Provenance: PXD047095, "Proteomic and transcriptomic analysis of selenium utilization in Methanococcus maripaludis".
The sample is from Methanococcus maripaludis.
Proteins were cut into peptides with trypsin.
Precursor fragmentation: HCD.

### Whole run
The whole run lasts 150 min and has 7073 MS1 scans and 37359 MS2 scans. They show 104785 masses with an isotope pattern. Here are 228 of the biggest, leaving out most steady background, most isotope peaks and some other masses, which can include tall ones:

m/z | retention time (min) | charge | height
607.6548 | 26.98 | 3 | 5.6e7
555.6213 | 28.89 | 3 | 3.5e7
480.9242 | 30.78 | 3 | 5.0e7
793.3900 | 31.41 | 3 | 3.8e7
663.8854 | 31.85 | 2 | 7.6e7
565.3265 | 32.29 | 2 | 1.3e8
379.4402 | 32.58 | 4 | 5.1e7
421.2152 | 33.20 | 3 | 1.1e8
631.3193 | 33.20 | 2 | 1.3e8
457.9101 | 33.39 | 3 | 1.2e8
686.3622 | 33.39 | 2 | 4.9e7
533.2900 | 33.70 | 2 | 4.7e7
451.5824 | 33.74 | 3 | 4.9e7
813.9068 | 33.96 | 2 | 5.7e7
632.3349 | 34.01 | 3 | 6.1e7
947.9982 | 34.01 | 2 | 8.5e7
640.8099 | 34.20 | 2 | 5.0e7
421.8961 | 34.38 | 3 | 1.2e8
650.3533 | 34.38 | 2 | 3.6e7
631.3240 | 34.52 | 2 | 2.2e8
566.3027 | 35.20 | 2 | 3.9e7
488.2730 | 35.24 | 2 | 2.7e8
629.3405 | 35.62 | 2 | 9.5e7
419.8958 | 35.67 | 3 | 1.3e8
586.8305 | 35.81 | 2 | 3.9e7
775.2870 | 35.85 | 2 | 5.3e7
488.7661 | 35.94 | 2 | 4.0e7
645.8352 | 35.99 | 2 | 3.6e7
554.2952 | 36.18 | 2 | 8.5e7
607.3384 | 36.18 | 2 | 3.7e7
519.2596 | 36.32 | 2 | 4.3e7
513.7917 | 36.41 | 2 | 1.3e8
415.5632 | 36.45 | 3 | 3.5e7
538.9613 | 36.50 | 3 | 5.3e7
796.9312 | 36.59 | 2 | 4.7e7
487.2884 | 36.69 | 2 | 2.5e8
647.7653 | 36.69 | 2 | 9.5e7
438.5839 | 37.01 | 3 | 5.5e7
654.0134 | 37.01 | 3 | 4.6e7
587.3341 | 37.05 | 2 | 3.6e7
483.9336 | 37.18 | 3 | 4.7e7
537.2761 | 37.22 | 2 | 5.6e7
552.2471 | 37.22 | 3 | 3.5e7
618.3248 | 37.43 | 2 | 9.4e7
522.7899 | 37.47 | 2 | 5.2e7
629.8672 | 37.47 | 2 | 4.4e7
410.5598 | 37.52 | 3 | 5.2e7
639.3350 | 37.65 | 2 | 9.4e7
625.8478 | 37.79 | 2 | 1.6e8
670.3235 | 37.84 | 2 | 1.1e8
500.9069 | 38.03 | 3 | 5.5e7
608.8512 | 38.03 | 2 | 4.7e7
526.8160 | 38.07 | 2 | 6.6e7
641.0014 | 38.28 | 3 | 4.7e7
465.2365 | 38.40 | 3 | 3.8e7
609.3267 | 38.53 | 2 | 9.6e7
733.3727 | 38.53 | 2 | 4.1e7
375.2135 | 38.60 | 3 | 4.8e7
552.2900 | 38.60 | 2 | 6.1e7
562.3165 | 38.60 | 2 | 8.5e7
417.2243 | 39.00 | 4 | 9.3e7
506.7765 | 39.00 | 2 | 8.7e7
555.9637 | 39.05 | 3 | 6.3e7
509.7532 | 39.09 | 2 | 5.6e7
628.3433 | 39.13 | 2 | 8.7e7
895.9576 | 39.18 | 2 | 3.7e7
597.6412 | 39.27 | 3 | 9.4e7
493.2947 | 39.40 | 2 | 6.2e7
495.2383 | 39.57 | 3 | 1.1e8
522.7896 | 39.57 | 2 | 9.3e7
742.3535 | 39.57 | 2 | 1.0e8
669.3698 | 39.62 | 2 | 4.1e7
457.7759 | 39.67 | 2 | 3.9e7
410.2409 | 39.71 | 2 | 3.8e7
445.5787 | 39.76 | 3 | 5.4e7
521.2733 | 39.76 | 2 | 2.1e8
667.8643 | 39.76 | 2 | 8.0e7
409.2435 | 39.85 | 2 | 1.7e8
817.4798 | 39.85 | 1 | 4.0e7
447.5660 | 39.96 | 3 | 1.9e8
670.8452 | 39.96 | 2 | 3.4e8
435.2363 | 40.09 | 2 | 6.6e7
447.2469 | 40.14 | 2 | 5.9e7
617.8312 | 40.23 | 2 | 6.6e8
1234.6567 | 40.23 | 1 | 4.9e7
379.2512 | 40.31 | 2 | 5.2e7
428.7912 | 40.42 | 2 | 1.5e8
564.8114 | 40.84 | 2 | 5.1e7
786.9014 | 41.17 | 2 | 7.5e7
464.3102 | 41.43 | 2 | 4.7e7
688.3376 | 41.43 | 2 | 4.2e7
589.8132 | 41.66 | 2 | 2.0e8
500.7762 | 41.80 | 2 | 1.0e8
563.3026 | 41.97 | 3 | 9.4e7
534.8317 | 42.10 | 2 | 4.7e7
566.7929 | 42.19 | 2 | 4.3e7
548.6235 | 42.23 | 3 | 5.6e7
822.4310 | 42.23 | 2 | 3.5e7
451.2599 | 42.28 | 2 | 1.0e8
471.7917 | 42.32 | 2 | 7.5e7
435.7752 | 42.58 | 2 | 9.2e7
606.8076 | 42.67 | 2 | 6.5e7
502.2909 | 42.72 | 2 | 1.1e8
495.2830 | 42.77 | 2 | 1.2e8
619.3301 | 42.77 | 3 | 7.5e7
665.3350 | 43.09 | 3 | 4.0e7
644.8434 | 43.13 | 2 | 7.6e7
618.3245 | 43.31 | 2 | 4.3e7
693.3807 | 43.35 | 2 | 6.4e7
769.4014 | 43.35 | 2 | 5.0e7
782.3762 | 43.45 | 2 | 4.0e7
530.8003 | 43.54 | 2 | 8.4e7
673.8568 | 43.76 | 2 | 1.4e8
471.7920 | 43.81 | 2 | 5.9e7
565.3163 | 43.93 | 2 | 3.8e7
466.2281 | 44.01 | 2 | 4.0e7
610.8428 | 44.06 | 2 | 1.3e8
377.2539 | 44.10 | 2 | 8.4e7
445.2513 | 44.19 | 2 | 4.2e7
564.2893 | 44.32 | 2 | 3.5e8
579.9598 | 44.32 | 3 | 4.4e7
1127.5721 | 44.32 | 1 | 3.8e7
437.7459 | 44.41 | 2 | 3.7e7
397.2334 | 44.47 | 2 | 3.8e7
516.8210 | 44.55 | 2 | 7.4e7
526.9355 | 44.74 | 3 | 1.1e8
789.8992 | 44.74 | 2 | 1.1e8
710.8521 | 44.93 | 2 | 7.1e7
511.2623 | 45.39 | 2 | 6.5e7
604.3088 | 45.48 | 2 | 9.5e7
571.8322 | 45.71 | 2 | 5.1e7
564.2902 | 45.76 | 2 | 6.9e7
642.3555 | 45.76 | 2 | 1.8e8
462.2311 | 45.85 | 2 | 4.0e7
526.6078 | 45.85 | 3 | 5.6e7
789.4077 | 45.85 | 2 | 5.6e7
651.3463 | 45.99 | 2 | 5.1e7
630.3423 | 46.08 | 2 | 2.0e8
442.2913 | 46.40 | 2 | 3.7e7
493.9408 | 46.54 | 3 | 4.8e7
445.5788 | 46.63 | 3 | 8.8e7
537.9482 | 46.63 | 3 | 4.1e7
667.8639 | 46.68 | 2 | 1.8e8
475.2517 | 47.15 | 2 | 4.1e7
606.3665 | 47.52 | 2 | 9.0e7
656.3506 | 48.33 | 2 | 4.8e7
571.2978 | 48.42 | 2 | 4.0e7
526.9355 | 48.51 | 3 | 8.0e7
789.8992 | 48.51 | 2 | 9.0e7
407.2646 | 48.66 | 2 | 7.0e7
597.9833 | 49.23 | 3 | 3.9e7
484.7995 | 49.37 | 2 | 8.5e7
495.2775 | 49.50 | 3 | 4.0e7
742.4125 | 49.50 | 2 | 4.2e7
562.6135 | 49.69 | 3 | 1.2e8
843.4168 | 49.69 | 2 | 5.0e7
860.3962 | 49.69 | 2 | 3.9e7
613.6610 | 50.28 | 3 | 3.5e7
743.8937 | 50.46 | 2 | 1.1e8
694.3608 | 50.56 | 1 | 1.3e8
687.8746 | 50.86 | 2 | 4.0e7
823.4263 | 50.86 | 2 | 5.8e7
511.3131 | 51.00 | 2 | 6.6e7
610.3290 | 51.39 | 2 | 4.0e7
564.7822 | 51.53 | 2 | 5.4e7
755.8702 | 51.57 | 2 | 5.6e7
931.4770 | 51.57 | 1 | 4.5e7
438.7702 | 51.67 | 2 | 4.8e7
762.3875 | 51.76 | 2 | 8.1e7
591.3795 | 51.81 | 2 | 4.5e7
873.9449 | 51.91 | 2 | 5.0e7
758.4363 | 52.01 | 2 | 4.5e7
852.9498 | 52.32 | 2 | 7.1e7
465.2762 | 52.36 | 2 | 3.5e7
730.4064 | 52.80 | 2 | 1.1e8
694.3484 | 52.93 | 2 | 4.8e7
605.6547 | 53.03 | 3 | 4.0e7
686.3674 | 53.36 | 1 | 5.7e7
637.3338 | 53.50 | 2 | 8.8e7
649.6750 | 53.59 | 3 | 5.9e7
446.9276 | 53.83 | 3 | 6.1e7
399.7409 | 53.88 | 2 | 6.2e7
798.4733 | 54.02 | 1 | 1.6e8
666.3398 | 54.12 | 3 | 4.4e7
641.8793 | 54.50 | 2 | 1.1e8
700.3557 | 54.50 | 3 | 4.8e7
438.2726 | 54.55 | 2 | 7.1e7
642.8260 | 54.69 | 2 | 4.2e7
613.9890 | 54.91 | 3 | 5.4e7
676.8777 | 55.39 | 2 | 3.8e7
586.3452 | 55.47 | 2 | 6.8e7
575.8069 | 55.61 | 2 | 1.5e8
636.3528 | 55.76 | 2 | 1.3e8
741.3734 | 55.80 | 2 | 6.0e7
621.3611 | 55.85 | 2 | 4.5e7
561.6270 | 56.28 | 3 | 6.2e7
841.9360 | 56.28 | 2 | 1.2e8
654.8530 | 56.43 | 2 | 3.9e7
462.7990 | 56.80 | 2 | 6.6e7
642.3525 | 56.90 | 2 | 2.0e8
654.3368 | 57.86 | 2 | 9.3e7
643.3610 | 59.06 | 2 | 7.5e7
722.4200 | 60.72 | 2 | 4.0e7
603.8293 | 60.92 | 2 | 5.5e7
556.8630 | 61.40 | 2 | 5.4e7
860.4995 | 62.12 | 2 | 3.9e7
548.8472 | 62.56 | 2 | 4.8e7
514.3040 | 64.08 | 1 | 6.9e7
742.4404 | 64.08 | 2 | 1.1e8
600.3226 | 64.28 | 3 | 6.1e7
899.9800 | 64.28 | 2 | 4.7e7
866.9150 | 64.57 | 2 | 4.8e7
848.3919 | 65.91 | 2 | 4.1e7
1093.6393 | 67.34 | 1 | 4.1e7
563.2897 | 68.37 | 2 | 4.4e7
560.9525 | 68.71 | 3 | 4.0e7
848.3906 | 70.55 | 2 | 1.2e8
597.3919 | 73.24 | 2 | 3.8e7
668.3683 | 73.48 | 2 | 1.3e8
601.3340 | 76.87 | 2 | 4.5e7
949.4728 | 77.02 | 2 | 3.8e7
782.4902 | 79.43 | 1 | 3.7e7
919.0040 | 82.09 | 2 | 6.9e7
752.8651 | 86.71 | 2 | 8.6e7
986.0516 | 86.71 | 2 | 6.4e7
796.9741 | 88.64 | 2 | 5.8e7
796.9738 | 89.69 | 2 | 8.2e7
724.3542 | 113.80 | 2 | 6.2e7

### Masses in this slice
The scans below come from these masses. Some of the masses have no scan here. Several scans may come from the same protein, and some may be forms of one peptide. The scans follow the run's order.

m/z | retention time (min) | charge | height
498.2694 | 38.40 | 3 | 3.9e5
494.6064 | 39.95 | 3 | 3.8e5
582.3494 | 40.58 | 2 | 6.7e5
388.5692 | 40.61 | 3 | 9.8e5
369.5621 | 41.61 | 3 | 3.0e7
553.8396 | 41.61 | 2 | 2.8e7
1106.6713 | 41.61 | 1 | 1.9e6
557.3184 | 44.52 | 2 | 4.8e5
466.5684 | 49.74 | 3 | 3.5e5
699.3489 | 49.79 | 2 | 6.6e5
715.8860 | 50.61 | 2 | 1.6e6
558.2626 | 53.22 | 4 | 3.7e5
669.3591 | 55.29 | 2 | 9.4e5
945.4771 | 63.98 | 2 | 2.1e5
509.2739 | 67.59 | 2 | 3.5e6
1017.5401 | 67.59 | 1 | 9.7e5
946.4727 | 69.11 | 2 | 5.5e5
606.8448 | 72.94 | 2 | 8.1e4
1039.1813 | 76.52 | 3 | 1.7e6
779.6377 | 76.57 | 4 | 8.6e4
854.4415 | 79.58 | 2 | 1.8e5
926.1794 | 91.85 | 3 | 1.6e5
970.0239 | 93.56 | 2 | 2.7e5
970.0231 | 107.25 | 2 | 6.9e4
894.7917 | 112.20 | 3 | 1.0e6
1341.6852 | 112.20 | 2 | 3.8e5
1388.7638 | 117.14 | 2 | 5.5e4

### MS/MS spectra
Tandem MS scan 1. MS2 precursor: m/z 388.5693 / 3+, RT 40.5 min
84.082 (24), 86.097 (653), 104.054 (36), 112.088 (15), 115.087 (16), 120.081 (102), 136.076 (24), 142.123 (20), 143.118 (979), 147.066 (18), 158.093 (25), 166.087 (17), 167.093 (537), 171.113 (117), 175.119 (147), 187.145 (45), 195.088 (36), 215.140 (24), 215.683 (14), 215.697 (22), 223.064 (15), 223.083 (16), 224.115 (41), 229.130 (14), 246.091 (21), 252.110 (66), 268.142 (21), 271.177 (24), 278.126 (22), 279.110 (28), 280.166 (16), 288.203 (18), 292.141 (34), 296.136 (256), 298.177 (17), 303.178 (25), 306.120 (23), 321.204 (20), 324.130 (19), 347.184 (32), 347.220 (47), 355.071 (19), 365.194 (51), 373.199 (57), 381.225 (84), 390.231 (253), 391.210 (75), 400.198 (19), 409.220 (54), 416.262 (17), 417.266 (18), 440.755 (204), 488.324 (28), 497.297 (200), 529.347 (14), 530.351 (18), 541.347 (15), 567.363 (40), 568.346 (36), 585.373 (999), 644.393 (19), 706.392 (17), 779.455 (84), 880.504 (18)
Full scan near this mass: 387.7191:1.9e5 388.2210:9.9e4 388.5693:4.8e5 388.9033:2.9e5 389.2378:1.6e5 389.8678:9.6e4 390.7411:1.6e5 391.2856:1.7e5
Possible identities:
#1 GIITH(cam)PTVLR (90%)
Annotated peaks:
y1 +R: 175.119
y2 +L: 288.203
y4 +TV: 488.324
y5 +P: 585.373
y6 +H(cam): 779.455
y6++: 390.231
y7 +T: 880.504
y7++: 440.755
y8++ +I: 497.297
b2 +GI: 171.113
y1-NH3: 158.093
y2-NH3: 271.177
y5-H2O: 567.363
y5-NH3: 568.346
y6-H2O++: 381.225
a2: 143.118
IT-CO internal: 187.145
IT internal: 215.140
TH(cam)-CO internal: 268.142
TH(cam)-H2O internal: 278.126
PTV-H2O internal: 280.166
H(cam)P internal: 292.141
TH(cam) internal: 296.136
PTV internal: 298.177
ITH(cam)-H2O internal: 391.210
ITH(cam) internal: 409.220
imm L/I: 86.097
imm R-NH3: 112.088

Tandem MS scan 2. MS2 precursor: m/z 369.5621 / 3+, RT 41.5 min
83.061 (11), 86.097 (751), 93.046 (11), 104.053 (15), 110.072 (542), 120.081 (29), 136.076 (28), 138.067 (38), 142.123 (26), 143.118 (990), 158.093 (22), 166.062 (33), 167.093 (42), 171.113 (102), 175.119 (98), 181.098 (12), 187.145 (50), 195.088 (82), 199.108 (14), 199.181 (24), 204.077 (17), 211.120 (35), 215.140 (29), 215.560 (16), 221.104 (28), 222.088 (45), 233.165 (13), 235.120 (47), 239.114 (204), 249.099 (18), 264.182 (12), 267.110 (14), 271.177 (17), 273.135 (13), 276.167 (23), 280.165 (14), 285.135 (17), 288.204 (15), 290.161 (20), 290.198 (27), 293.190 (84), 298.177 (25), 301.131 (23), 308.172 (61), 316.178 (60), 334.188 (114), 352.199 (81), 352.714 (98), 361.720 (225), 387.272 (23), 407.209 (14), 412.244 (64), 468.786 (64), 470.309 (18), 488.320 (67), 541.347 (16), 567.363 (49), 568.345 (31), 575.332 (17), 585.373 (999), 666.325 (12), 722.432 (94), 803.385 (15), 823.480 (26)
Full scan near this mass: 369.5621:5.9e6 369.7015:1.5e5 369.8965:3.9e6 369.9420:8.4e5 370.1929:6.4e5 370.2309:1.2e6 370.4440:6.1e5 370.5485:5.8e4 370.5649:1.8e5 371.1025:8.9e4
Compared with scan 1, the neutral mass is about 57.02 Da lighter. Recurring here: scan 1's b2, y1, y2, y4 and y5. Moved by the same mass, divided by the ion's charge: scan 1's y6 to 722.432, y6++ to 361.720, y7 to 823.480, y7++ to 412.244, y8++ to 468.786.
Possible identities:
#1 GIITHPTVLR (99%)
Annotated peaks:
y1 +R: 175.119
y2 +L: 288.204
y3 +V: 387.272
y4 +T: 488.320
y5 +P: 585.373
y5++: 293.190
y6 +H: 722.432
y6++: 361.720
y7 +T: 823.480
y7++: 412.244
y8++ +I: 468.786
b2 +GI: 171.113
y1-NH3: 158.093
y2-NH3: 271.177
y4-H2O: 470.309
y5-H2O: 567.363
y5-NH3: 568.345
y6-H2O++: 352.714
a2: 143.118
PT-H2O internal: 181.098
IT-CO internal: 187.145
PT internal: 199.108
TH-CO internal: 211.120
IT internal: 215.140
TH-H2O internal: 221.104
HP internal: 235.120
TH internal: 239.114
PTV-H2O internal: 280.165
PTV internal: 298.177
ITH-H2O internal: 334.188
ITH internal: 352.199
imm L/I: 86.097
imm H: 110.072

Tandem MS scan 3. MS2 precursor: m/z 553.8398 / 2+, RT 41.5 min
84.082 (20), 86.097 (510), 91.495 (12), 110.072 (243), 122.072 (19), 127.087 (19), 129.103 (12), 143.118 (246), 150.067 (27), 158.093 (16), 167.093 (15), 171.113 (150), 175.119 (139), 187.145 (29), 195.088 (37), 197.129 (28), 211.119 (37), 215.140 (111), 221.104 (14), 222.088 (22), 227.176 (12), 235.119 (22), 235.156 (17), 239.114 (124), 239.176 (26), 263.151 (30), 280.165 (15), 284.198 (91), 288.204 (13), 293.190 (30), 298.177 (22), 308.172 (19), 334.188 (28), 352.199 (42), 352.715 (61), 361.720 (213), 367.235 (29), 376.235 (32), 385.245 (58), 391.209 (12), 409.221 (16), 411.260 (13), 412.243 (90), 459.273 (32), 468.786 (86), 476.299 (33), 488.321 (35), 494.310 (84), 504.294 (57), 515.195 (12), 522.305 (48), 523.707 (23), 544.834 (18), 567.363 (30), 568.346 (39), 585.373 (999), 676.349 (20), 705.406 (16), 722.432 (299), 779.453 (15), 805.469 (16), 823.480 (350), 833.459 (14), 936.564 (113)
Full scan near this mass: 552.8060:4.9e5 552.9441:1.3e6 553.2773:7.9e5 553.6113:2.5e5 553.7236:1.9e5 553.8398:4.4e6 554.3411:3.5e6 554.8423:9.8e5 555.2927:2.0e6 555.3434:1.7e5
Same neutral mass as scan 2, in a different charge state and at about the same time. The peaks in common include scan 2's y4, y5, y5++, y6, y6++, y7, y7++ and y8++.
Possible identities:
#1 GIITHPTVLR (99%)
Annotated peaks:
y1 +R: 175.119
y2 +L: 288.204
y4 +TV: 488.321
y5 +P: 585.373
y5++: 293.190
y6 +H: 722.432
y6++: 361.720
y7 +T: 823.480
y7++: 412.243
y8 +I: 936.564
y8++: 468.786
b2 +GI: 171.113
b3 +I: 284.198
b4 +T: 385.245
b5 +H: 522.305
y1-NH3: 158.093
y5-H2O: 567.363
y5-NH3: 568.346
y6-NH3: 705.406
y6-H2O++: 352.715
y7-H2O: 805.469
b4-H2O: 367.235
b5-H2O: 504.294
a2: 143.118
a5: 494.310
p-H2O++: 544.834
IT-CO internal: 187.145
IT-H2O internal: 197.129
TH-CO internal: 211.119
IT internal: 215.140
TH-H2O internal: 221.104
II internal: 227.176
HP internal: 235.119
TH internal: 239.114
PTV-H2O internal: 280.165
PTV internal: 298.177
ITH-H2O internal: 334.188
ITH internal: 352.199
PTVL internal: 411.260
imm L/I: 86.097
imm H: 110.072

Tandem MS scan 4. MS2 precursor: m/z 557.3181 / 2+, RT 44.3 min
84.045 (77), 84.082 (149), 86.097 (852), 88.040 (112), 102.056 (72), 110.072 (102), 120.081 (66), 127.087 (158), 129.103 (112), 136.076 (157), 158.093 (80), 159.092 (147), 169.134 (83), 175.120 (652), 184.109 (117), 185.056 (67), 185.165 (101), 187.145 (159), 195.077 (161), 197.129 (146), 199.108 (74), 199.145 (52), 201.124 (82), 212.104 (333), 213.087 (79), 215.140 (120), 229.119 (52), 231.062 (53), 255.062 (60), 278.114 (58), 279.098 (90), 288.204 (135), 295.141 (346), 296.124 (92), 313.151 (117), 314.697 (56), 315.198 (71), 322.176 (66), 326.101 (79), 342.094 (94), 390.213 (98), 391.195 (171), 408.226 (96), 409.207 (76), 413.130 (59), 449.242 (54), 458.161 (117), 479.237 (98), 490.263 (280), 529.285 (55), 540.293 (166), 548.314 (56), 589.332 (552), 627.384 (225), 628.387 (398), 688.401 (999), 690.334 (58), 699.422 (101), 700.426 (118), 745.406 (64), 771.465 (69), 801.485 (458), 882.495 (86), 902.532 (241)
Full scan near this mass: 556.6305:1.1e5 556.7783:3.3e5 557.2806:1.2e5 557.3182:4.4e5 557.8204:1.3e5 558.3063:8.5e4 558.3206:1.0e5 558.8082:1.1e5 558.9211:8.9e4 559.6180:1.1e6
Possible identities:
#1 NPTIVVVTDR (99%)
Annotated peaks:
y1 +R: 175.120
y3 +TD: 391.195
y4 +V: 490.263
y5 +V: 589.332
y6 +V: 688.401
y7 +I: 801.485
y8 +T: 902.532
b2 +NP: 212.104
b3 +T: 313.151
y1-NH3: 158.093
b2-NH3: 195.077
b3-H2O: 295.141
b3-NH3: 296.124
b4-H2O: 408.226
b4-NH3: 409.207
a2: 184.109
p-H2O++: 548.314
TI-CO internal: 187.145
TI-H2O internal: 197.129
PT internal: 199.108
VV internal: 199.145
VT internal: 201.124
TI internal: 215.140
imm L/I: 86.097
imm D: 88.040

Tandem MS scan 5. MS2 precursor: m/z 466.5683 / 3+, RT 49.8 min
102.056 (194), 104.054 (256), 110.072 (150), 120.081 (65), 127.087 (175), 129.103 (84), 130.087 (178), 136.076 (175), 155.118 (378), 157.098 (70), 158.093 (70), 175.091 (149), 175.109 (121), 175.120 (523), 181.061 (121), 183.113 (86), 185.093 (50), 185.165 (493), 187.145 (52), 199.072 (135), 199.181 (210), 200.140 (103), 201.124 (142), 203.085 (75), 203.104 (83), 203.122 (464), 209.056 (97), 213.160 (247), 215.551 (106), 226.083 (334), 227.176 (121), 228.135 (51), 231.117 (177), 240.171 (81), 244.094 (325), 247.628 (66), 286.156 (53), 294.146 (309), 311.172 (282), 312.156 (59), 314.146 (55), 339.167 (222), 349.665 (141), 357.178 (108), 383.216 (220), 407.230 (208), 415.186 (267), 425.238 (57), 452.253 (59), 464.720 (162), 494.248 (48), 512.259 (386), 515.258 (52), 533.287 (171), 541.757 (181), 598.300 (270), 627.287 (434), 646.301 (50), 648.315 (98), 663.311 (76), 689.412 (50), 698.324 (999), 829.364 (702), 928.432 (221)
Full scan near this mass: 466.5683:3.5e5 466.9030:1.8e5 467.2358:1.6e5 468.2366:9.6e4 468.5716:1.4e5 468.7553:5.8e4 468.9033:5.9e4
Possible identities:
#1 ENIIVMADEAHR (99%)
Annotated peaks:
y1 +R: 175.120
y3 +AH: 383.216
y4 +E: 512.259
y5 +D: 627.287
y5++: 314.146
y6 +A: 698.324
y6++: 349.665
y7 +M: 829.364
y7++: 415.186
y8 +V: 928.432
y8++: 464.720
b2 +EN: 244.094
b3 +I: 357.178
y1-NH3: 158.093
y4-H2O: 494.248
y4-H2O++: 247.628
b2-H2O: 226.083
b3-H2O: 339.167
b4-H2O: 452.253
a1: 102.056
MA-CO internal: 175.091
IV-CO internal: 185.165
II-CO internal: 199.181
NI-CO internal: 200.140
MA internal: 203.085
VM-CO internal: 203.122
IV internal: 213.160
II internal: 227.176
NI internal: 228.135
VM internal: 231.117
imm M: 104.054
imm H: 110.072

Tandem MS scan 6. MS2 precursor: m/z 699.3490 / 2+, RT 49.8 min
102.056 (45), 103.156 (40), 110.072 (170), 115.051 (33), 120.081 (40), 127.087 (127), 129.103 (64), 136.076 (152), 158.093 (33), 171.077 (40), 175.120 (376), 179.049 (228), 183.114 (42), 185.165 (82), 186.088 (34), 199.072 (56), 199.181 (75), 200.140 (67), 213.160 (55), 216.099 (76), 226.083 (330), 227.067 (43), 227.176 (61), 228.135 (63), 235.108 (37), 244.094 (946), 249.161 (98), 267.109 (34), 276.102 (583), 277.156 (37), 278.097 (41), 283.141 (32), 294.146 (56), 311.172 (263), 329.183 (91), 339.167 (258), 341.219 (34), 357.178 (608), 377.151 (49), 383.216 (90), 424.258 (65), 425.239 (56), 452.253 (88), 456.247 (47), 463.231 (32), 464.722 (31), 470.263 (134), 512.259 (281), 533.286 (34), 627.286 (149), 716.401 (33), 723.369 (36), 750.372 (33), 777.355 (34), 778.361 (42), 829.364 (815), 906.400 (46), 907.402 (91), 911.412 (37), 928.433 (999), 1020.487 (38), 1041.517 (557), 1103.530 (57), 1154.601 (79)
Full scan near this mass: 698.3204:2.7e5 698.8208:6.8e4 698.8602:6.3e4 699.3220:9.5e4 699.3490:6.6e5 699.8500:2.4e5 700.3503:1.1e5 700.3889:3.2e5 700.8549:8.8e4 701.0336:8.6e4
The same neutral mass as scan 5, at another charge and at about the same time. Shared peaks include that scan's b3, y1, y3, y4, y5, y7, y8 and y8++.
Possible identities:
#1 ENIIVMADEAHR (99%)
Annotated peaks:
y1 +R: 175.120
y3 +AH: 383.216
y4 +E: 512.259
y5 +D: 627.286
y7 +MA: 829.364
y8 +V: 928.433
y8++: 464.722
y9 +I: 1041.517
y10 +I: 1154.601
b2 +EN: 244.094
b3 +I: 357.178
b4 +I: 470.263
y1-NH3: 158.093
y8-NH3: 911.412
b2-H2O: 226.083
b2-NH3: 227.067
b3-H2O: 339.167
b4-H2O: 452.253
a1: 102.056
a2: 216.099
a3: 329.183
IV-CO internal: 185.165
II-CO internal: 199.181
NI-CO internal: 200.140
IV internal: 213.160
II internal: 227.176
NI internal: 228.135
NII internal: 341.219
imm H: 110.072

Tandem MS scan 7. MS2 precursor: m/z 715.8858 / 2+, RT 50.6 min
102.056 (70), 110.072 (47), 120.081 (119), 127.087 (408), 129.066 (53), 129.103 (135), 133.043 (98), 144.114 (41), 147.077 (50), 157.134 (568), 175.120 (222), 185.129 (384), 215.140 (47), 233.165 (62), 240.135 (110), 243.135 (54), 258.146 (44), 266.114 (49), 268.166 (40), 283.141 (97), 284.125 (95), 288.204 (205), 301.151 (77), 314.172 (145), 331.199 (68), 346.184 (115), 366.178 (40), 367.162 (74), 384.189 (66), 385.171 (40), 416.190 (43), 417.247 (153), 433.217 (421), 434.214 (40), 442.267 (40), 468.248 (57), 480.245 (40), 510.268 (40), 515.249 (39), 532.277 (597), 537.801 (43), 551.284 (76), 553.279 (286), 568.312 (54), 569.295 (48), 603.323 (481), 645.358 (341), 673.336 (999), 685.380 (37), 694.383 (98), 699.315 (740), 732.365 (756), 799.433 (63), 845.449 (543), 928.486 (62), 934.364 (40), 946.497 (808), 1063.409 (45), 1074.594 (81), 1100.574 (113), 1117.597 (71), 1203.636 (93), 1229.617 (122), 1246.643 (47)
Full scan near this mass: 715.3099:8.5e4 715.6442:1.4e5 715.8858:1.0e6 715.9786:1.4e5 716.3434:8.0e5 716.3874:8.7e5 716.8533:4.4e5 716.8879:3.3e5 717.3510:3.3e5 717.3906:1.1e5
Possible identities:
#1 AIEK(carb)TIEAVSGNR (90%)
Annotated peaks:
y1 +R: 175.120
y3 +GN: 346.184
y4 +S: 433.217
y6 +AV: 603.323
y7 +E: 732.365
y8 +I: 845.449
y9 +T: 946.497
y10 +K(carb): 1117.597
y11 +E: 1246.643
b2 +AI: 185.129
b3 +E: 314.172
y4-NH3: 416.190
y9-H2O: 928.486
y10-NH3: 1100.574
y11-NH3: 1229.617
b4-NH3: 468.248
b5-H2O: 568.312
b5-NH3: 569.295
a2: 157.134
TI internal: 215.140
AVS-H2O internal: 240.135
IE internal: 243.135
AVS internal: 258.146
EK(carb)-H2O internal: 283.141
EK(carb) internal: 301.151
imm E: 102.056

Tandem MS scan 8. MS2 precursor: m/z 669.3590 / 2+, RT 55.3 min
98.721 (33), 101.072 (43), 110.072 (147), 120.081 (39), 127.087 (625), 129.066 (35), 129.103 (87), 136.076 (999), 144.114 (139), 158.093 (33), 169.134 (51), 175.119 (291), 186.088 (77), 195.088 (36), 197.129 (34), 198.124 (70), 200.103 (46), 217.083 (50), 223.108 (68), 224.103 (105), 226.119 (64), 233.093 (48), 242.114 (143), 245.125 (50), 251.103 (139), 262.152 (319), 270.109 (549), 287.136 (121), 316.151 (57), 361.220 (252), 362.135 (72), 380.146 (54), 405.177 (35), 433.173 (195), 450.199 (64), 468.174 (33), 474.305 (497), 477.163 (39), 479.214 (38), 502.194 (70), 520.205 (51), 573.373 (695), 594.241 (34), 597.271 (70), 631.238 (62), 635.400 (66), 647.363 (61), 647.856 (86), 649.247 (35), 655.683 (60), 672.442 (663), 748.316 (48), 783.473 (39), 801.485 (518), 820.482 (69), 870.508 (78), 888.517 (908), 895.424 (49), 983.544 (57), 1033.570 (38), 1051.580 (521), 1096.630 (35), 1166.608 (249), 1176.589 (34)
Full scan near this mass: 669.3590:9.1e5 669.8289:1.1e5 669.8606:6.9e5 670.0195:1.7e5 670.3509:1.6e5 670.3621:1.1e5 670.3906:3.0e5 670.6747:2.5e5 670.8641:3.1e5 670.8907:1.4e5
Possible identities:
#1 K(carb)DYSEVVLVSR (80%)
#2 (carb)-KDYSEVVLVSR (10%)
The fragments leave the site open.
Annotated peaks for the first candidate:
y1 +R: 175.119
y2 +S: 262.152
y3 +V: 361.220
y4 +L: 474.305
y5 +V: 573.373
y6 +V: 672.442
y7 +E: 801.485
y8 +S: 888.517
y9 +Y: 1051.580
y10 +D: 1166.608
b2 +K(carb)D: 287.136
b3 +Y: 450.199
y1-NH3: 158.093
y2-NH3: 245.125
y7-H2O: 783.473
y8-H2O: 870.508
y9-H2O: 1033.570
b2-NH3: 270.109
b3-NH3: 433.173
b4-NH3: 520.205
b5-NH3: 649.247
b6-NH3: 748.316
a1: 144.114
SE internal: 217.083
YS-CO internal: 223.108
YS-H2O internal: 233.093
YS internal: 251.103
SEV internal: 316.151
YSE-H2O internal: 362.135
YSE internal: 380.146
YSEV internal: 479.214
imm Y: 136.076

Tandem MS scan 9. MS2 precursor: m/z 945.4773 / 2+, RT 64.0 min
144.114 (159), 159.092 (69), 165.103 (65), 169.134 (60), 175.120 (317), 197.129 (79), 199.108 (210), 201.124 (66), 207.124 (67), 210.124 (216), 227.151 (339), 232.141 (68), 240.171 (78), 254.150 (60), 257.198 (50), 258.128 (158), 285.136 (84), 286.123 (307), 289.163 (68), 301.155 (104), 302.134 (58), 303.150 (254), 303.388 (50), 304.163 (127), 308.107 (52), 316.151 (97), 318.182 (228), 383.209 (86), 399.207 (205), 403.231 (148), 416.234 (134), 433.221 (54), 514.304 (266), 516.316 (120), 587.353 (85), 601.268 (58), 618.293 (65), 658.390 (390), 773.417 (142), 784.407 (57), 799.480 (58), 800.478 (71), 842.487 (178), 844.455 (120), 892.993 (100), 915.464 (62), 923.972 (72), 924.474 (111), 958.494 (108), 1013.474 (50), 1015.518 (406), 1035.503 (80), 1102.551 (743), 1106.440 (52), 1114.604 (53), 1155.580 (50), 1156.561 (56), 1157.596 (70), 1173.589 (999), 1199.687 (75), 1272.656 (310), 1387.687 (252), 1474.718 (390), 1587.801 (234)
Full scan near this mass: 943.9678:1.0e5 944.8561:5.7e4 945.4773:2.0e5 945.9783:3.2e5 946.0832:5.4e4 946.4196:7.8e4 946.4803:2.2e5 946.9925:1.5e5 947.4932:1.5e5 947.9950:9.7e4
Possible identities:
#1 (carb)-KMLSDVASGNADAALVER (45%)
#2 K(carb)MLSDVASGNADAALVER (40%)
The fragments leave the site open.
Annotated peaks for the first candidate:
y1 +R: 175.120
y2 +E: 304.163
y3 +V: 403.231
y4 +L: 516.316
y5 +A: 587.353
y6 +A: 658.390
y7 +D: 773.417
y8 +A: 844.455
y9 +N: 958.494
y10 +G: 1015.518
y11 +S: 1102.551
y12 +A: 1173.589
y13 +V: 1272.656
y14 +D: 1387.687
y15 +S: 1474.718
y16 +L: 1587.801
b2 +(carb)-KM: 303.150
b3 +L: 416.234
b5 +SD: 618.293
y12-H2O: 1155.580
y12-NH3: 1156.561
b2-H2O: 285.136
b2-NH3: 286.123
b3-NH3: 399.207
b5-NH3: 601.268
a1: 144.114
LS internal: 201.124
SDV internal: 302.134
LSD internal: 316.151

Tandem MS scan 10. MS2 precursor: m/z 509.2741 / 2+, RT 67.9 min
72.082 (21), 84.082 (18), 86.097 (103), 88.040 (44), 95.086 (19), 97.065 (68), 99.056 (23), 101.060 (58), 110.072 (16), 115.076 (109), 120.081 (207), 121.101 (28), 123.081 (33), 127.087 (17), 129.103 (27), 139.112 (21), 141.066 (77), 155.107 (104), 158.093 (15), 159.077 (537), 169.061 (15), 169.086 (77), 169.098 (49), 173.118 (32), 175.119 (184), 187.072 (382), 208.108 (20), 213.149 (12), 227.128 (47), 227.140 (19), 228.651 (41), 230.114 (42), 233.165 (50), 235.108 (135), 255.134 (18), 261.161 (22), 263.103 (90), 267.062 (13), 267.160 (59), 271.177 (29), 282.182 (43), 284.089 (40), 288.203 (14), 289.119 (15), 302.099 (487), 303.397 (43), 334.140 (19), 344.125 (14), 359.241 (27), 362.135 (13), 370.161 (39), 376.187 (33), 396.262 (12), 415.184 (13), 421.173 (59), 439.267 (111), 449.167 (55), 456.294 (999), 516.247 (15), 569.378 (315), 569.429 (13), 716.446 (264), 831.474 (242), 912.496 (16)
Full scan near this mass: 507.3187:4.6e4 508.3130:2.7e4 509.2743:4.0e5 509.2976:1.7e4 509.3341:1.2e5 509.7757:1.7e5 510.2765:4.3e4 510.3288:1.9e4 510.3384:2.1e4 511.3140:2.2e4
Possible identities:
#1 DADFLPAIR (99%)
Annotated peaks:
y1 +R: 175.119
y2 +I: 288.203
y3 +A: 359.241
y4 +P: 456.294
y4++: 228.651
y5 +L: 569.378
y6 +F: 716.446
y7 +D: 831.474
b2 +DA: 187.072
b3 +D: 302.099
b4 +F: 449.167
y1-NH3: 158.093
y2-NH3: 271.177
y4-NH3: 439.267
b2-H2O: 169.061
b3-H2O: 284.089
a1: 88.040
a2: 159.077
a4: 421.173
PA internal: 169.098
FL-CO internal: 233.165
DF-CO internal: 235.108
FL internal: 261.161
DF internal: 263.103
LPA internal: 282.182
ADF internal: 334.140
DFL internal: 376.187
imm L/I: 86.097
imm F: 120.081

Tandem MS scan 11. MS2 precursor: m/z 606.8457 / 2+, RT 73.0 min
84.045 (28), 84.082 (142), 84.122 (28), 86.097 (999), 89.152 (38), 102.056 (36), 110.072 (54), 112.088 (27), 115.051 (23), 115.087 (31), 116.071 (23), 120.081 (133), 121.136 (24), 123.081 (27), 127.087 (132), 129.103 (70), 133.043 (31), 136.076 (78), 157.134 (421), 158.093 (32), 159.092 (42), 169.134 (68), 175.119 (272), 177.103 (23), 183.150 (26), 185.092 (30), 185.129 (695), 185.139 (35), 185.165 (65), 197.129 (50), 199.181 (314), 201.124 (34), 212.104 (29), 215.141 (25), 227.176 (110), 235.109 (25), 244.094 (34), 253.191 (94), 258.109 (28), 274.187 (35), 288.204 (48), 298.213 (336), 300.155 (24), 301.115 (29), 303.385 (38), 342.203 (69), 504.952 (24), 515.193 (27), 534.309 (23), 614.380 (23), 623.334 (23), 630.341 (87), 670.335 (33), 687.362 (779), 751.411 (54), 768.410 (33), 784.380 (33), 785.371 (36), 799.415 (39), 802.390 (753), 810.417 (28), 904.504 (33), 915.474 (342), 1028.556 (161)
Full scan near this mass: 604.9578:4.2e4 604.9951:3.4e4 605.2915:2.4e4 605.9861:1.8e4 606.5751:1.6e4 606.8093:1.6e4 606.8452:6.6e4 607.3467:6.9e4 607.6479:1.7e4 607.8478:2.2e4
Possible identities:
#1 ALLIDGPNMLR (99%)
Annotated peaks:
y1 +R: 175.119
y2 +L: 288.204
y5 +PNM: 630.341
y6 +G: 687.362
y7 +D: 802.390
y8 +I: 915.474
y9 +L: 1028.556
b2 +AL: 185.129
b3 +L: 298.213
y1-NH3: 158.093
y6-NH3: 670.335
y7-H2O: 784.380
y7-NH3: 785.371
a2: 157.134
LL-CO internal: 199.181
PN internal: 212.104
LL internal: 227.176
LID internal: 342.203
imm L/I: 86.097
imm R-NH3: 112.088

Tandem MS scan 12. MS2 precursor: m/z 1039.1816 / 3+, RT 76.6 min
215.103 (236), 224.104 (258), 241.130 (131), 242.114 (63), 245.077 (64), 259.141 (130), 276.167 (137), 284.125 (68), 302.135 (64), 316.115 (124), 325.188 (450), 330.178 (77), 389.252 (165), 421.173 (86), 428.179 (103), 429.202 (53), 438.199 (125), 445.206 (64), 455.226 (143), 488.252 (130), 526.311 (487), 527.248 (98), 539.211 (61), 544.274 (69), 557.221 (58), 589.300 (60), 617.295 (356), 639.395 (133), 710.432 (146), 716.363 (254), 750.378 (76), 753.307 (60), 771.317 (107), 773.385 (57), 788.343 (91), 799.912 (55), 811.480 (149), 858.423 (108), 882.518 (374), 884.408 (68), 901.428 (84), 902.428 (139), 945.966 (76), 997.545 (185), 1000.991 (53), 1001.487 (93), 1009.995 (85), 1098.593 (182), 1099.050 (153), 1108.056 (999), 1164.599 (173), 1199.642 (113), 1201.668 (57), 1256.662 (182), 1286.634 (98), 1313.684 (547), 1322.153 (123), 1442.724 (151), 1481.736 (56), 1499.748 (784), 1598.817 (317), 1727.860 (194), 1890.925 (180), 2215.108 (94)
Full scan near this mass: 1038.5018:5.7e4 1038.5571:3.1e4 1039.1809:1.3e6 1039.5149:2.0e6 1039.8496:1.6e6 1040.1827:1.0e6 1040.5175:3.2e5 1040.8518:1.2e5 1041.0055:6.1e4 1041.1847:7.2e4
Possible identities:
#1 DVSK(carb)ADEIPVQYEVGEGGTTDATAIHLTR (90%)
Annotated peaks:
y2 +TR: 276.167
y3 +L: 389.252
y4 +H: 526.311
y5 +I: 639.395
y6 +A: 710.432
y7 +T: 811.480
y8 +A: 882.518
y9 +D: 997.545
y10 +T: 1098.593
y11 +T: 1199.642
y12 +G: 1256.662
y13 +G: 1313.684
y14 +E: 1442.724
y15 +G: 1499.748
y15++: 750.378
y16 +V: 1598.817
y16++: 799.912
y17 +E: 1727.860
y18 +Y: 1890.925
y18++: 945.966
y19++ +Q: 1009.995
y21 +PV: 2215.108
y21++: 1108.056
y22++ +I: 1164.599
y24++ +DE: 1286.634
y25++ +A: 1322.153
b2 +DV: 215.103
b3 +S: 302.135
b5 +K(carb)A: 544.274
b7 +DE: 788.343
b8 +I: 901.428
y2-NH3: 259.141
y15-H2O: 1481.736
y19-H2O++: 1000.991
y19-NH3++: 1001.487
y21-H2O++: 1099.050
b3-H2O: 284.125
b4-H2O: 455.226
b5-NH3: 527.248
b7-NH3: 771.317
b8-NH3: 884.408
DE internal: 245.077
ADE internal: 316.115
PVQ internal: 325.188
SK(carb)A internal: 330.178
QYE internal: 421.173
ADEI internal: 429.202
SK(carb)AD internal: 445.206
PVQY internal: 488.252
PVQYE internal: 617.295
PVQYEV internal: 716.363

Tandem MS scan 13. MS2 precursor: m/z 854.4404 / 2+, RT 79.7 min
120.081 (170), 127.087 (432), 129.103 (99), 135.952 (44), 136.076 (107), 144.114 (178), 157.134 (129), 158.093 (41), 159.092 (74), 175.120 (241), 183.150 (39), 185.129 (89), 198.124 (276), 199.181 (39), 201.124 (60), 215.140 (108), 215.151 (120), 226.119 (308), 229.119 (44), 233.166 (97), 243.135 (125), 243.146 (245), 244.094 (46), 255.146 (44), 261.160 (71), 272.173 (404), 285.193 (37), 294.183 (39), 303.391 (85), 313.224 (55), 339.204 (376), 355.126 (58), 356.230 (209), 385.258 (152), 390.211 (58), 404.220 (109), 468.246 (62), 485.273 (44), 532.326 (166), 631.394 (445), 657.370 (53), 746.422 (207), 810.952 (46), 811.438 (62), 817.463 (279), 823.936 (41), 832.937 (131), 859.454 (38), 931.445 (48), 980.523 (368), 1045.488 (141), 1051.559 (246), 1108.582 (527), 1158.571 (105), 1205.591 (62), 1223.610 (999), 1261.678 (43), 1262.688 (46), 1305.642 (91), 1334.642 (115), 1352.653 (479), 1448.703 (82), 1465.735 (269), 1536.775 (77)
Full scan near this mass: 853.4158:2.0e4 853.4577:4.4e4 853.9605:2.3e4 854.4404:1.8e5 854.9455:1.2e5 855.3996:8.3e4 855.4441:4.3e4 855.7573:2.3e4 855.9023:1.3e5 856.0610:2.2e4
Possible identities:
#1 K(carb)ALEDGAYADVFLPR (85%)
Annotated peaks:
y1 +R: 175.120
y2 +P: 272.173
y3 +L: 385.258
y4 +F: 532.326
y5 +V: 631.394
y6 +D: 746.422
y7 +A: 817.463
y8 +Y: 980.523
y9 +A: 1051.559
y10 +G: 1108.582
y11 +D: 1223.610
y12 +E: 1352.653
y13 +L: 1465.735
y14 +A: 1536.775
b2 +K(carb)A: 243.146
b3 +L: 356.230
b4 +E: 485.273
y1-NH3: 158.093
y2-NH3: 255.146
y11-H2O: 1205.591
y12-H2O: 1334.642
y13-NH3: 1448.703
b2-NH3: 226.119
b3-NH3: 339.204
b4-NH3: 468.246
a1: 144.114
a2: 215.151
AL-CO internal: 157.134
AL internal: 185.129
LE-CO internal: 215.140
FL-CO internal: 233.166
LE internal: 243.135
DGA internal: 244.094
FL internal: 261.160
imm F: 120.081
imm Y: 136.076

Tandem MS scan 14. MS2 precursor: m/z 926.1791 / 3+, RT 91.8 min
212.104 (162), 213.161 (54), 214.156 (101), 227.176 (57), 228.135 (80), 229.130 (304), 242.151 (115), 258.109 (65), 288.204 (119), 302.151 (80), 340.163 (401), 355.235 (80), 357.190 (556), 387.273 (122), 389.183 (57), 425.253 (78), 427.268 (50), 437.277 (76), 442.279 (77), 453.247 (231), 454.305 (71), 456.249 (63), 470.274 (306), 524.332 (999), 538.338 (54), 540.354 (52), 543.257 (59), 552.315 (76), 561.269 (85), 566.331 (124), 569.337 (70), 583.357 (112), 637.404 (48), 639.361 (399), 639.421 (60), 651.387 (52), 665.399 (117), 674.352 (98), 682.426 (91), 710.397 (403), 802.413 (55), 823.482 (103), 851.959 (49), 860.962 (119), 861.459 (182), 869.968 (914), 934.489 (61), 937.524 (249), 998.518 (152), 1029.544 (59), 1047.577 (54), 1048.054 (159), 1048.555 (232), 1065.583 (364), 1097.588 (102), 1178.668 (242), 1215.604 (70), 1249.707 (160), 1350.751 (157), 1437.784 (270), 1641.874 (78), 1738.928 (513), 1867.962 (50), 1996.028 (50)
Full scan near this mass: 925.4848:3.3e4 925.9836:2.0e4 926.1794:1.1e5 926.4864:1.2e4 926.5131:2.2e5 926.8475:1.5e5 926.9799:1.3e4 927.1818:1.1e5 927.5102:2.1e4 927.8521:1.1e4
Possible identities:
#1 GK(carb)QIIVVGAEPGFSTAIQNIADHVIR (85%)
Annotated peaks:
y2 +IR: 288.204
y3 +V: 387.273
y4 +H: 524.332
y5 +D: 639.361
y6 +A: 710.397
y7 +I: 823.482
y8 +N: 937.524
y9 +Q: 1065.583
y10 +I: 1178.668
y11 +A: 1249.707
y12 +T: 1350.751
y13 +S: 1437.784
y15 +GF: 1641.874
y16 +P: 1738.928
y16++: 869.968
y17 +E: 1867.962
y17++: 934.489
y19 +GA: 1996.028
y19++: 998.518
y20++ +V: 1048.054
y21++ +V: 1097.588
b2 +GK(carb): 229.130
b3 +Q: 357.190
b4 +I: 470.274
b5 +I: 583.357
b6 +V: 682.426
y9-H2O: 1047.577
y9-NH3: 1048.555
y16-H2O++: 860.962
y16-NH3++: 861.459
b2-NH3: 212.104
b3-NH3: 340.163
b4-NH3: 453.247
b5-NH3: 566.331
b6-NH3: 665.399
a4: 442.279
IV internal: 213.161
QI-CO internal: 214.156
II internal: 227.176
NI internal: 228.135
QI internal: 242.151
GAE internal: 258.109
PGF internal: 302.151
QII internal: 355.235
PGFS internal: 389.183
QIIV internal: 454.305
PGFSTA internal: 561.269

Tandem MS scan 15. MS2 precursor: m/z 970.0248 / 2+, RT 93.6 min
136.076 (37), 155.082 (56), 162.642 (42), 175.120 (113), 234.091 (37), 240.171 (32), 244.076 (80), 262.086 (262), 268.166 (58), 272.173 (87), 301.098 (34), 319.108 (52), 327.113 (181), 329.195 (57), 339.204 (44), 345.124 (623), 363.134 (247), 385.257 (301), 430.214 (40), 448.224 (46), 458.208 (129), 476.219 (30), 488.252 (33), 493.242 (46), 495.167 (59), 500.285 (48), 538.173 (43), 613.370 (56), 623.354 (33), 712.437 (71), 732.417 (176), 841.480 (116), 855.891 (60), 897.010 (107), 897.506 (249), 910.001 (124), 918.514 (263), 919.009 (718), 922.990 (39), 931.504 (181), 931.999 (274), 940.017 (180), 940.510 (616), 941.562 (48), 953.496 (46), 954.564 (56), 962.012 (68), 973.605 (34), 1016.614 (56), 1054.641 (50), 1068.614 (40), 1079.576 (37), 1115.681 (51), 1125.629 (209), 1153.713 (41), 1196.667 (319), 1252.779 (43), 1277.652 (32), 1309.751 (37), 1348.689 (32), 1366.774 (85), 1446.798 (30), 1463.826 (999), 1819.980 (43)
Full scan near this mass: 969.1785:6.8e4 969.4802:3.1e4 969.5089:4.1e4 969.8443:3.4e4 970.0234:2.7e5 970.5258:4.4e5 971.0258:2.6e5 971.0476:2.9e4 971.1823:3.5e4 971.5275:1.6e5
Possible identities:
#1 C(cam)TTLPGIAGNIEVIDLPR (99%)
Annotated peaks:
y1 +R: 175.120
y2 +P: 272.173
y3 +L: 385.257
y4 +D: 500.285
y5 +I: 613.370
y6 +V: 712.437
y7 +E: 841.480
y8 +I: 954.564
y9 +N: 1068.614
y10 +G: 1125.629
y11 +A: 1196.667
y12 +I: 1309.751
y13 +G: 1366.774
y14 +P: 1463.826
y14++: 732.417
b2 +C(cam)T: 262.086
b3 +T: 363.134
b4 +L: 476.219
y14-NH3: 1446.798
b2-H2O: 244.076
b3-H2O: 345.124
b4-H2O: 458.208
a2: 234.091
a4: 448.224
PG internal: 155.082
LPG internal: 268.166
PGIA internal: 339.204

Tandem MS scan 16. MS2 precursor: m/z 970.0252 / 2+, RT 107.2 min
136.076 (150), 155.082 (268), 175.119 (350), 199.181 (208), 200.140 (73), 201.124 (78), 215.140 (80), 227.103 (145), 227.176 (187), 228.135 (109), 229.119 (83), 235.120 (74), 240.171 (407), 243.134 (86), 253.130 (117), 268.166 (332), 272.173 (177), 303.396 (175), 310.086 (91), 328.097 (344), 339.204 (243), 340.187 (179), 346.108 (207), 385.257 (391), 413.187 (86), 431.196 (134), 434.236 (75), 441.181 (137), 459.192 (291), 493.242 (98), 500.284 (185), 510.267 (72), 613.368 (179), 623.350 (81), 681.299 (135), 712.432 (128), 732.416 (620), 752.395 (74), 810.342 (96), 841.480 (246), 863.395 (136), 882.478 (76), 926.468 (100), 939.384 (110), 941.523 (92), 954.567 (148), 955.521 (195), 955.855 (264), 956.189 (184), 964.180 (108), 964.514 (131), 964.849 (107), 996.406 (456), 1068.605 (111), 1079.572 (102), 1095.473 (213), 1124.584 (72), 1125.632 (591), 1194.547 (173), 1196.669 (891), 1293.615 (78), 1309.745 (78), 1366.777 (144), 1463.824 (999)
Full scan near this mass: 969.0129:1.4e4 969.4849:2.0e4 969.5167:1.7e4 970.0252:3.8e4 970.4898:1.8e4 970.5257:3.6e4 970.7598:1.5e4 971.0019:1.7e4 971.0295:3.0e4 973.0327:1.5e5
The same precursor as scan 15, but 14 min later. The peaks in common include scan 15's y8, y9, y10, y11, y12, y13, y14 and y14++.
Possible identities:
#1 C(cam)TTLPGIAGNIEVIDLPR (99%)
Annotated peaks:
y1 +R: 175.119
y2 +P: 272.173
y3 +L: 385.257
y4 +D: 500.284
y5 +I: 613.368
y6 +V: 712.432
y7 +E: 841.480
y8 +I: 954.567
y9 +N: 1068.605
y10 +G: 1125.632
y11 +A: 1196.669
y12 +I: 1309.745
y13 +G: 1366.777
y14 +P: 1463.824
y14++: 732.416
PG internal: 155.082
NI-CO internal: 200.140
EV-CO internal: 201.124
TL internal: 215.140
NI internal: 228.135
EV internal: 229.119
IE internal: 243.134
LPG internal: 268.166
PGIA internal: 339.204
PGIAGN internal: 510.267

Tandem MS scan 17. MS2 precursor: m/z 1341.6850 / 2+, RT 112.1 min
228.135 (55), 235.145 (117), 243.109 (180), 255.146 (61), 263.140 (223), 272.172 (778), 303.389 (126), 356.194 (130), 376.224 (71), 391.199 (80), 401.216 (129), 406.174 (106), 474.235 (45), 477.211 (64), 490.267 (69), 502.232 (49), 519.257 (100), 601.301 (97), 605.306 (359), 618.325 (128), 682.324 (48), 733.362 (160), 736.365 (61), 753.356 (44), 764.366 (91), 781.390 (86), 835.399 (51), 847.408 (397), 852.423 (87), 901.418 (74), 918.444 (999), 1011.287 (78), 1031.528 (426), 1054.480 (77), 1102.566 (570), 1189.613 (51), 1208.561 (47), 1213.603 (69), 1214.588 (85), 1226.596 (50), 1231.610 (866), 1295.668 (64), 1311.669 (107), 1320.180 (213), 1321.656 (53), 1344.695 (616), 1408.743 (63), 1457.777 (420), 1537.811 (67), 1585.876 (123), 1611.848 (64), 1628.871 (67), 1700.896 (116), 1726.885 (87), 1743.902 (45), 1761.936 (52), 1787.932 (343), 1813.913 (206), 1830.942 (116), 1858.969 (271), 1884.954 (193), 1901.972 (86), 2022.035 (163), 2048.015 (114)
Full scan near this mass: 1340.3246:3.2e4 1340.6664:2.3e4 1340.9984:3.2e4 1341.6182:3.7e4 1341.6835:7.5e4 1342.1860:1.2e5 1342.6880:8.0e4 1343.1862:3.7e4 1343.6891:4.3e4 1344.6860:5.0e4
Possible identities:
#1 VYLNQYASDK(carb)LIEAIANQGFEPR (90%)
Annotated peaks:
y2 +PR: 272.172
y3 +E: 401.216
y5 +GF: 605.306
y6 +Q: 733.362
y7 +N: 847.408
y8 +A: 918.444
y9 +I: 1031.528
y10 +A: 1102.566
y11 +E: 1231.610
y12 +I: 1344.695
y13 +L: 1457.777
y14 +K(carb): 1628.871
y15 +D: 1743.902
y16 +S: 1830.942
y17 +A: 1901.972
b2 +VY: 263.140
b3 +L: 376.224
b4 +N: 490.267
b5 +Q: 618.325
b6 +Y: 781.390
b7 +A: 852.423
b9 +SD: 1054.480
y2-NH3: 255.146
y8-NH3: 901.418
y11-H2O: 1213.603
y11-NH3: 1214.588
y14-NH3: 1611.848
y15-NH3: 1726.885
y16-NH3: 1813.913
y17-NH3: 1884.954
y18-NH3: 2048.015
b5-NH3: 601.301
b6-NH3: 764.366
b7-NH3: 835.399
b10-NH3: 1208.561
b11-NH3: 1321.656
a2: 235.145
LN internal: 228.135
NQ internal: 243.109
LNQ internal: 356.194
YLN internal: 391.199
NQY internal: 406.174
NQYA internal: 477.211
YLNQ internal: 519.257

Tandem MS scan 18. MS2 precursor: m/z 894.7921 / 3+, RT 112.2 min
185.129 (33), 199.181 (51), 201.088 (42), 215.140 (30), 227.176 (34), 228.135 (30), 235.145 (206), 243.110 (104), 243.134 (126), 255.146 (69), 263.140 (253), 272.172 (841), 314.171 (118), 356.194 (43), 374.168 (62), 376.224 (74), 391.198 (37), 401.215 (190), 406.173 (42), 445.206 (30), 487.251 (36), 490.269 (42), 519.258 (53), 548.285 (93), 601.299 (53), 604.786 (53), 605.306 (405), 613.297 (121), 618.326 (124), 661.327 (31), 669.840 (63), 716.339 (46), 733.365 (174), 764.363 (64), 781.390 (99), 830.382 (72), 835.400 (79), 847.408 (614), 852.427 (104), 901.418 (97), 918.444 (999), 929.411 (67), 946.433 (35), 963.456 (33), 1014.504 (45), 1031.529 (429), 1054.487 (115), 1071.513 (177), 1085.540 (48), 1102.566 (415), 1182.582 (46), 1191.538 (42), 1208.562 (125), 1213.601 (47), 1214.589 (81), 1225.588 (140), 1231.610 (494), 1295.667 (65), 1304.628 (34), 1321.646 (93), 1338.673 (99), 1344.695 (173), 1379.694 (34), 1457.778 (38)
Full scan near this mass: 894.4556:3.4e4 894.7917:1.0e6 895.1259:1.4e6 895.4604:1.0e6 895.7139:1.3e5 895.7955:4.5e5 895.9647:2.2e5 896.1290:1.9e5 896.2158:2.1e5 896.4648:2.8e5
The same neutral mass as scan 17, at another charge and at about the same time. The peaks in common include scan 17's y6, y7, y8, y9, y10, y11, y12 and y13.
Possible identities:
#1 VYLNQYASDK(carb)LIEAIANQGFEPR (90%)
Annotated peaks:
y2 +PR: 272.172
y3 +E: 401.215
y4 +F: 548.285
y5 +G: 605.306
y6 +Q: 733.365
y7 +N: 847.408
y8 +A: 918.444
y9 +I: 1031.529
y10 +A: 1102.566
y11 +E: 1231.610
y12 +I: 1344.695
y13 +L: 1457.778
b2 +VY: 263.140
b3 +L: 376.224
b4 +N: 490.269
b5 +Q: 618.326
b6 +Y: 781.390
b7 +A: 852.427
b9 +SD: 1054.487
b10 +K(carb): 1225.588
b10++: 613.297
b11 +L: 1338.673
b11++: 669.840
y2-NH3: 255.146
y6-NH3: 716.339
y7-NH3: 830.382
y8-NH3: 901.418
y9-NH3: 1014.504
y10-NH3: 1085.540
y11-H2O: 1213.601
y11-NH3: 1214.589
b5-NH3: 601.299
b6-NH3: 764.363
b7-NH3: 835.400
b10-NH3: 1208.562
b10-NH3++: 604.786
b11-NH3: 1321.646
b11-NH3++: 661.327
a2: 235.145
AI internal: 185.129
LI-CO internal: 199.181
EA internal: 201.088
IE-CO internal: 215.140
LI internal: 227.176
LN internal: 228.135
NQ internal: 243.110
IE internal: 243.134
IEA internal: 314.171
LNQ internal: 356.194
SDK(carb) internal: 374.168
YLN internal: 391.198
NQY internal: 406.173
ASDK(carb) internal: 445.206
SDK(carb)L internal: 487.251
YLNQ internal: 519.258

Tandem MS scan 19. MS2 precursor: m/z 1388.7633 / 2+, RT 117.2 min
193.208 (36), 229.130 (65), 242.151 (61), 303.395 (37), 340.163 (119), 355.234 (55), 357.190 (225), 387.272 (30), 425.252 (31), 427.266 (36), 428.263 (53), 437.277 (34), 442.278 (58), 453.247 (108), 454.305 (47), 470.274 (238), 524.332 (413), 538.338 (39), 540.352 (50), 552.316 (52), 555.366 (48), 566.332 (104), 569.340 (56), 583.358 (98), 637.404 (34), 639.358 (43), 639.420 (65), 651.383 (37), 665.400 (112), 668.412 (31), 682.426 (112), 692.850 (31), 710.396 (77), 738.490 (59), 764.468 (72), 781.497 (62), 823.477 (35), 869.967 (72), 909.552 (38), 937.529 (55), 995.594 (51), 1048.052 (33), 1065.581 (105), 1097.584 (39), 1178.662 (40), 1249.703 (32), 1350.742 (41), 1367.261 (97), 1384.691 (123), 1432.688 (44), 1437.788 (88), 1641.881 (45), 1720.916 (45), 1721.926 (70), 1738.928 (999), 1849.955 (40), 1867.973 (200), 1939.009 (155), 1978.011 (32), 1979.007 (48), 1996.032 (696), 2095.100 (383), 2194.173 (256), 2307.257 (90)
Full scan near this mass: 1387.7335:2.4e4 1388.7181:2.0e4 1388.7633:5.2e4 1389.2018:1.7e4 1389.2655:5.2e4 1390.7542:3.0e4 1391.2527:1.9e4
Same neutral mass as scan 14, at another charge, but 25 min later. Recurring here: that scan's y13, y15, y16, y16++, y17, y19, y20++ and y21++.
Possible identities:
#1 GK(carb)QIIVVGAEPGFSTAIQNIADHVIR (85%)
Annotated peaks:
y3 +VIR: 387.272
y4 +H: 524.332
y5 +D: 639.358
y6 +A: 710.396
y7 +I: 823.477
y8 +N: 937.529
y9 +Q: 1065.581
y10 +I: 1178.662
y11 +A: 1249.703
y12 +T: 1350.742
y13 +S: 1437.788
y15 +GF: 1641.881
y16 +P: 1738.928
y16++: 869.967
y17 +E: 1867.973
y18 +A: 1939.009
y19 +G: 1996.032
y20 +V: 2095.100
y20++: 1048.052
y21 +V: 2194.173
y21++: 1097.584
y22 +I: 2307.257
b2 +GK(carb): 229.130
b3 +Q: 357.190
b4 +I: 470.274
b5 +I: 583.358
b6 +V: 682.426
b7 +V: 781.497
b9 +GA: 909.552
y16-H2O: 1720.916
y17-H2O: 1849.955
y19-H2O: 1978.011
y19-NH3: 1979.007
b3-NH3: 340.163
b4-NH3: 453.247
b5-NH3: 566.332
b6-NH3: 665.400
b7-NH3: 764.468
a4: 442.278
a5: 555.366
QI internal: 242.151
QII internal: 355.234
QIIV internal: 454.305
y16-H2O 13C: 1721.926

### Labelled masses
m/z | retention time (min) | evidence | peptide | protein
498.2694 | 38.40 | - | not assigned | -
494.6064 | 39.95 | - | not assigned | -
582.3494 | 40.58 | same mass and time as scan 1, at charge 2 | GIITH(cam)PTVLR | Endoglucanase (A0A8T4H1U8)
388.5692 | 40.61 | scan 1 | GIITH(cam)PTVLR | Endoglucanase (A0A8T4H1U8)
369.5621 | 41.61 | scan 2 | GIITHPTVLR | Endoglucanase (A0A8T4H1U8)
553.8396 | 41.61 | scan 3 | GIITHPTVLR | Endoglucanase (A0A8T4H1U8)
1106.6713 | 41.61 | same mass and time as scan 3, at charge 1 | GIITHPTVLR | Endoglucanase (A0A8T4H1U8)
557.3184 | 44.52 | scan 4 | NPTIVVVTDR | type I site-specific deoxyribonuclease (A0A8T4CJI4)
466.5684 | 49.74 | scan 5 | ENIIVMADEAHR | type I site-specific deoxyribonuclease (A0A8T4CJI4)
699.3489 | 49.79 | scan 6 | ENIIVMADEAHR | type I site-specific deoxyribonuclease (A0A8T4CJI4)
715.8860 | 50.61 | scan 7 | AIEK(carb)TIEAVSGNR | type I site-specific deoxyribonuclease (A0A8T4CJI4)
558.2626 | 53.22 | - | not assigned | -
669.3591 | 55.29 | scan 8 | K(carb)DYSEVVLVSR (site uncertain) | type I site-specific deoxyribonuclease (A0A8T4CJI4)
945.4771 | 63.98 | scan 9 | (carb)-KMLSDVASGNADAALVER (site uncertain) | Molybdate transport system substrate-binding protein (A0A7J9RZ48)
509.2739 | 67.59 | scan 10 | DADFLPAIR | Uncharacterized protein (TIGR00288 family) (A0A7J9PAW5)
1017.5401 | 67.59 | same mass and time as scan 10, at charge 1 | DADFLPAIR | Uncharacterized protein (TIGR00288 family) (A0A7J9PAW5)
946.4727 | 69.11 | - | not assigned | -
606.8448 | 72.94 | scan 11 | ALLIDGPNMLR | Uncharacterized protein (TIGR00288 family) (A0A7J9PAW5)
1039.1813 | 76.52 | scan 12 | DVSK(carb)ADEIPVQYEVGEGGTTDATAIHLTR | Endoglucanase (A0A8T4H1U8)
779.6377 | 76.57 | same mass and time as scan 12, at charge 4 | DVSK(carb)ADEIPVQYEVGEGGTTDATAIHLTR | Endoglucanase (A0A8T4H1U8)
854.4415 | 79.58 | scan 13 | K(carb)ALEDGAYADVFLPR | Molybdate transport system substrate-binding protein (A0A7J9RZ48)
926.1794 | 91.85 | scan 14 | GK(carb)QIIVVGAEPGFSTAIQNIADHVIR | Uncharacterized protein (TIGR00288 family) (A0A7J9PAW5)
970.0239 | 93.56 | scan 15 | C(cam)TTLPGIAGNIEVIDLPR | Molybdate transport system substrate-binding protein (A0A7J9RZ48)
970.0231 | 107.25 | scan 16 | C(cam)TTLPGIAGNIEVIDLPR | Molybdate transport system substrate-binding protein (A0A7J9RZ48)
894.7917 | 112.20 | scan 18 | VYLNQYASDK(carb)LIEAIANQGFEPR | Uncharacterized protein (TIGR00288 family) (A0A7J9PAW5)
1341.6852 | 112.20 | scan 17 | VYLNQYASDK(carb)LIEAIANQGFEPR | Uncharacterized protein (TIGR00288 family) (A0A7J9PAW5)
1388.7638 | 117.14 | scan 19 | GK(carb)QIIVVGAEPGFSTAIQNIADHVIR | Uncharacterized protein (TIGR00288 family) (A0A7J9PAW5)

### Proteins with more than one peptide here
- Scans 1, 2, 3 and 12: 2 peptides of Endoglucanase (HNP85_000824, A0A8T4H1U8). These scans cover residues 264-273 and 277-305 of its 350 residues.
- Scans 4, 5, 6, 7 and 8: 4 peptides of type I site-specific deoxyribonuclease (HNP85_000091, A0A8T4CJI4). These scans cover residues 40-50, 276-288, 320-329 and 395-406 of its 1032 residues.
- Scans 9, 13, 15 and 16: 3 peptides of Molybdate transport system substrate-binding protein (H0S71_01490, A0A7J9RZ48). These scans cover residues 76-90, 178-195 and 197-214 of its 283 residues.
- Scans 10, 11, 14, 17, 18 and 19: 4 peptides of Uncharacterized protein (TIGR00288 family) (HNP88_001125, A0A7J9PAW5). These scans cover residues 24-34, 59-81, 113-121 and 127-152 of its 215 residues.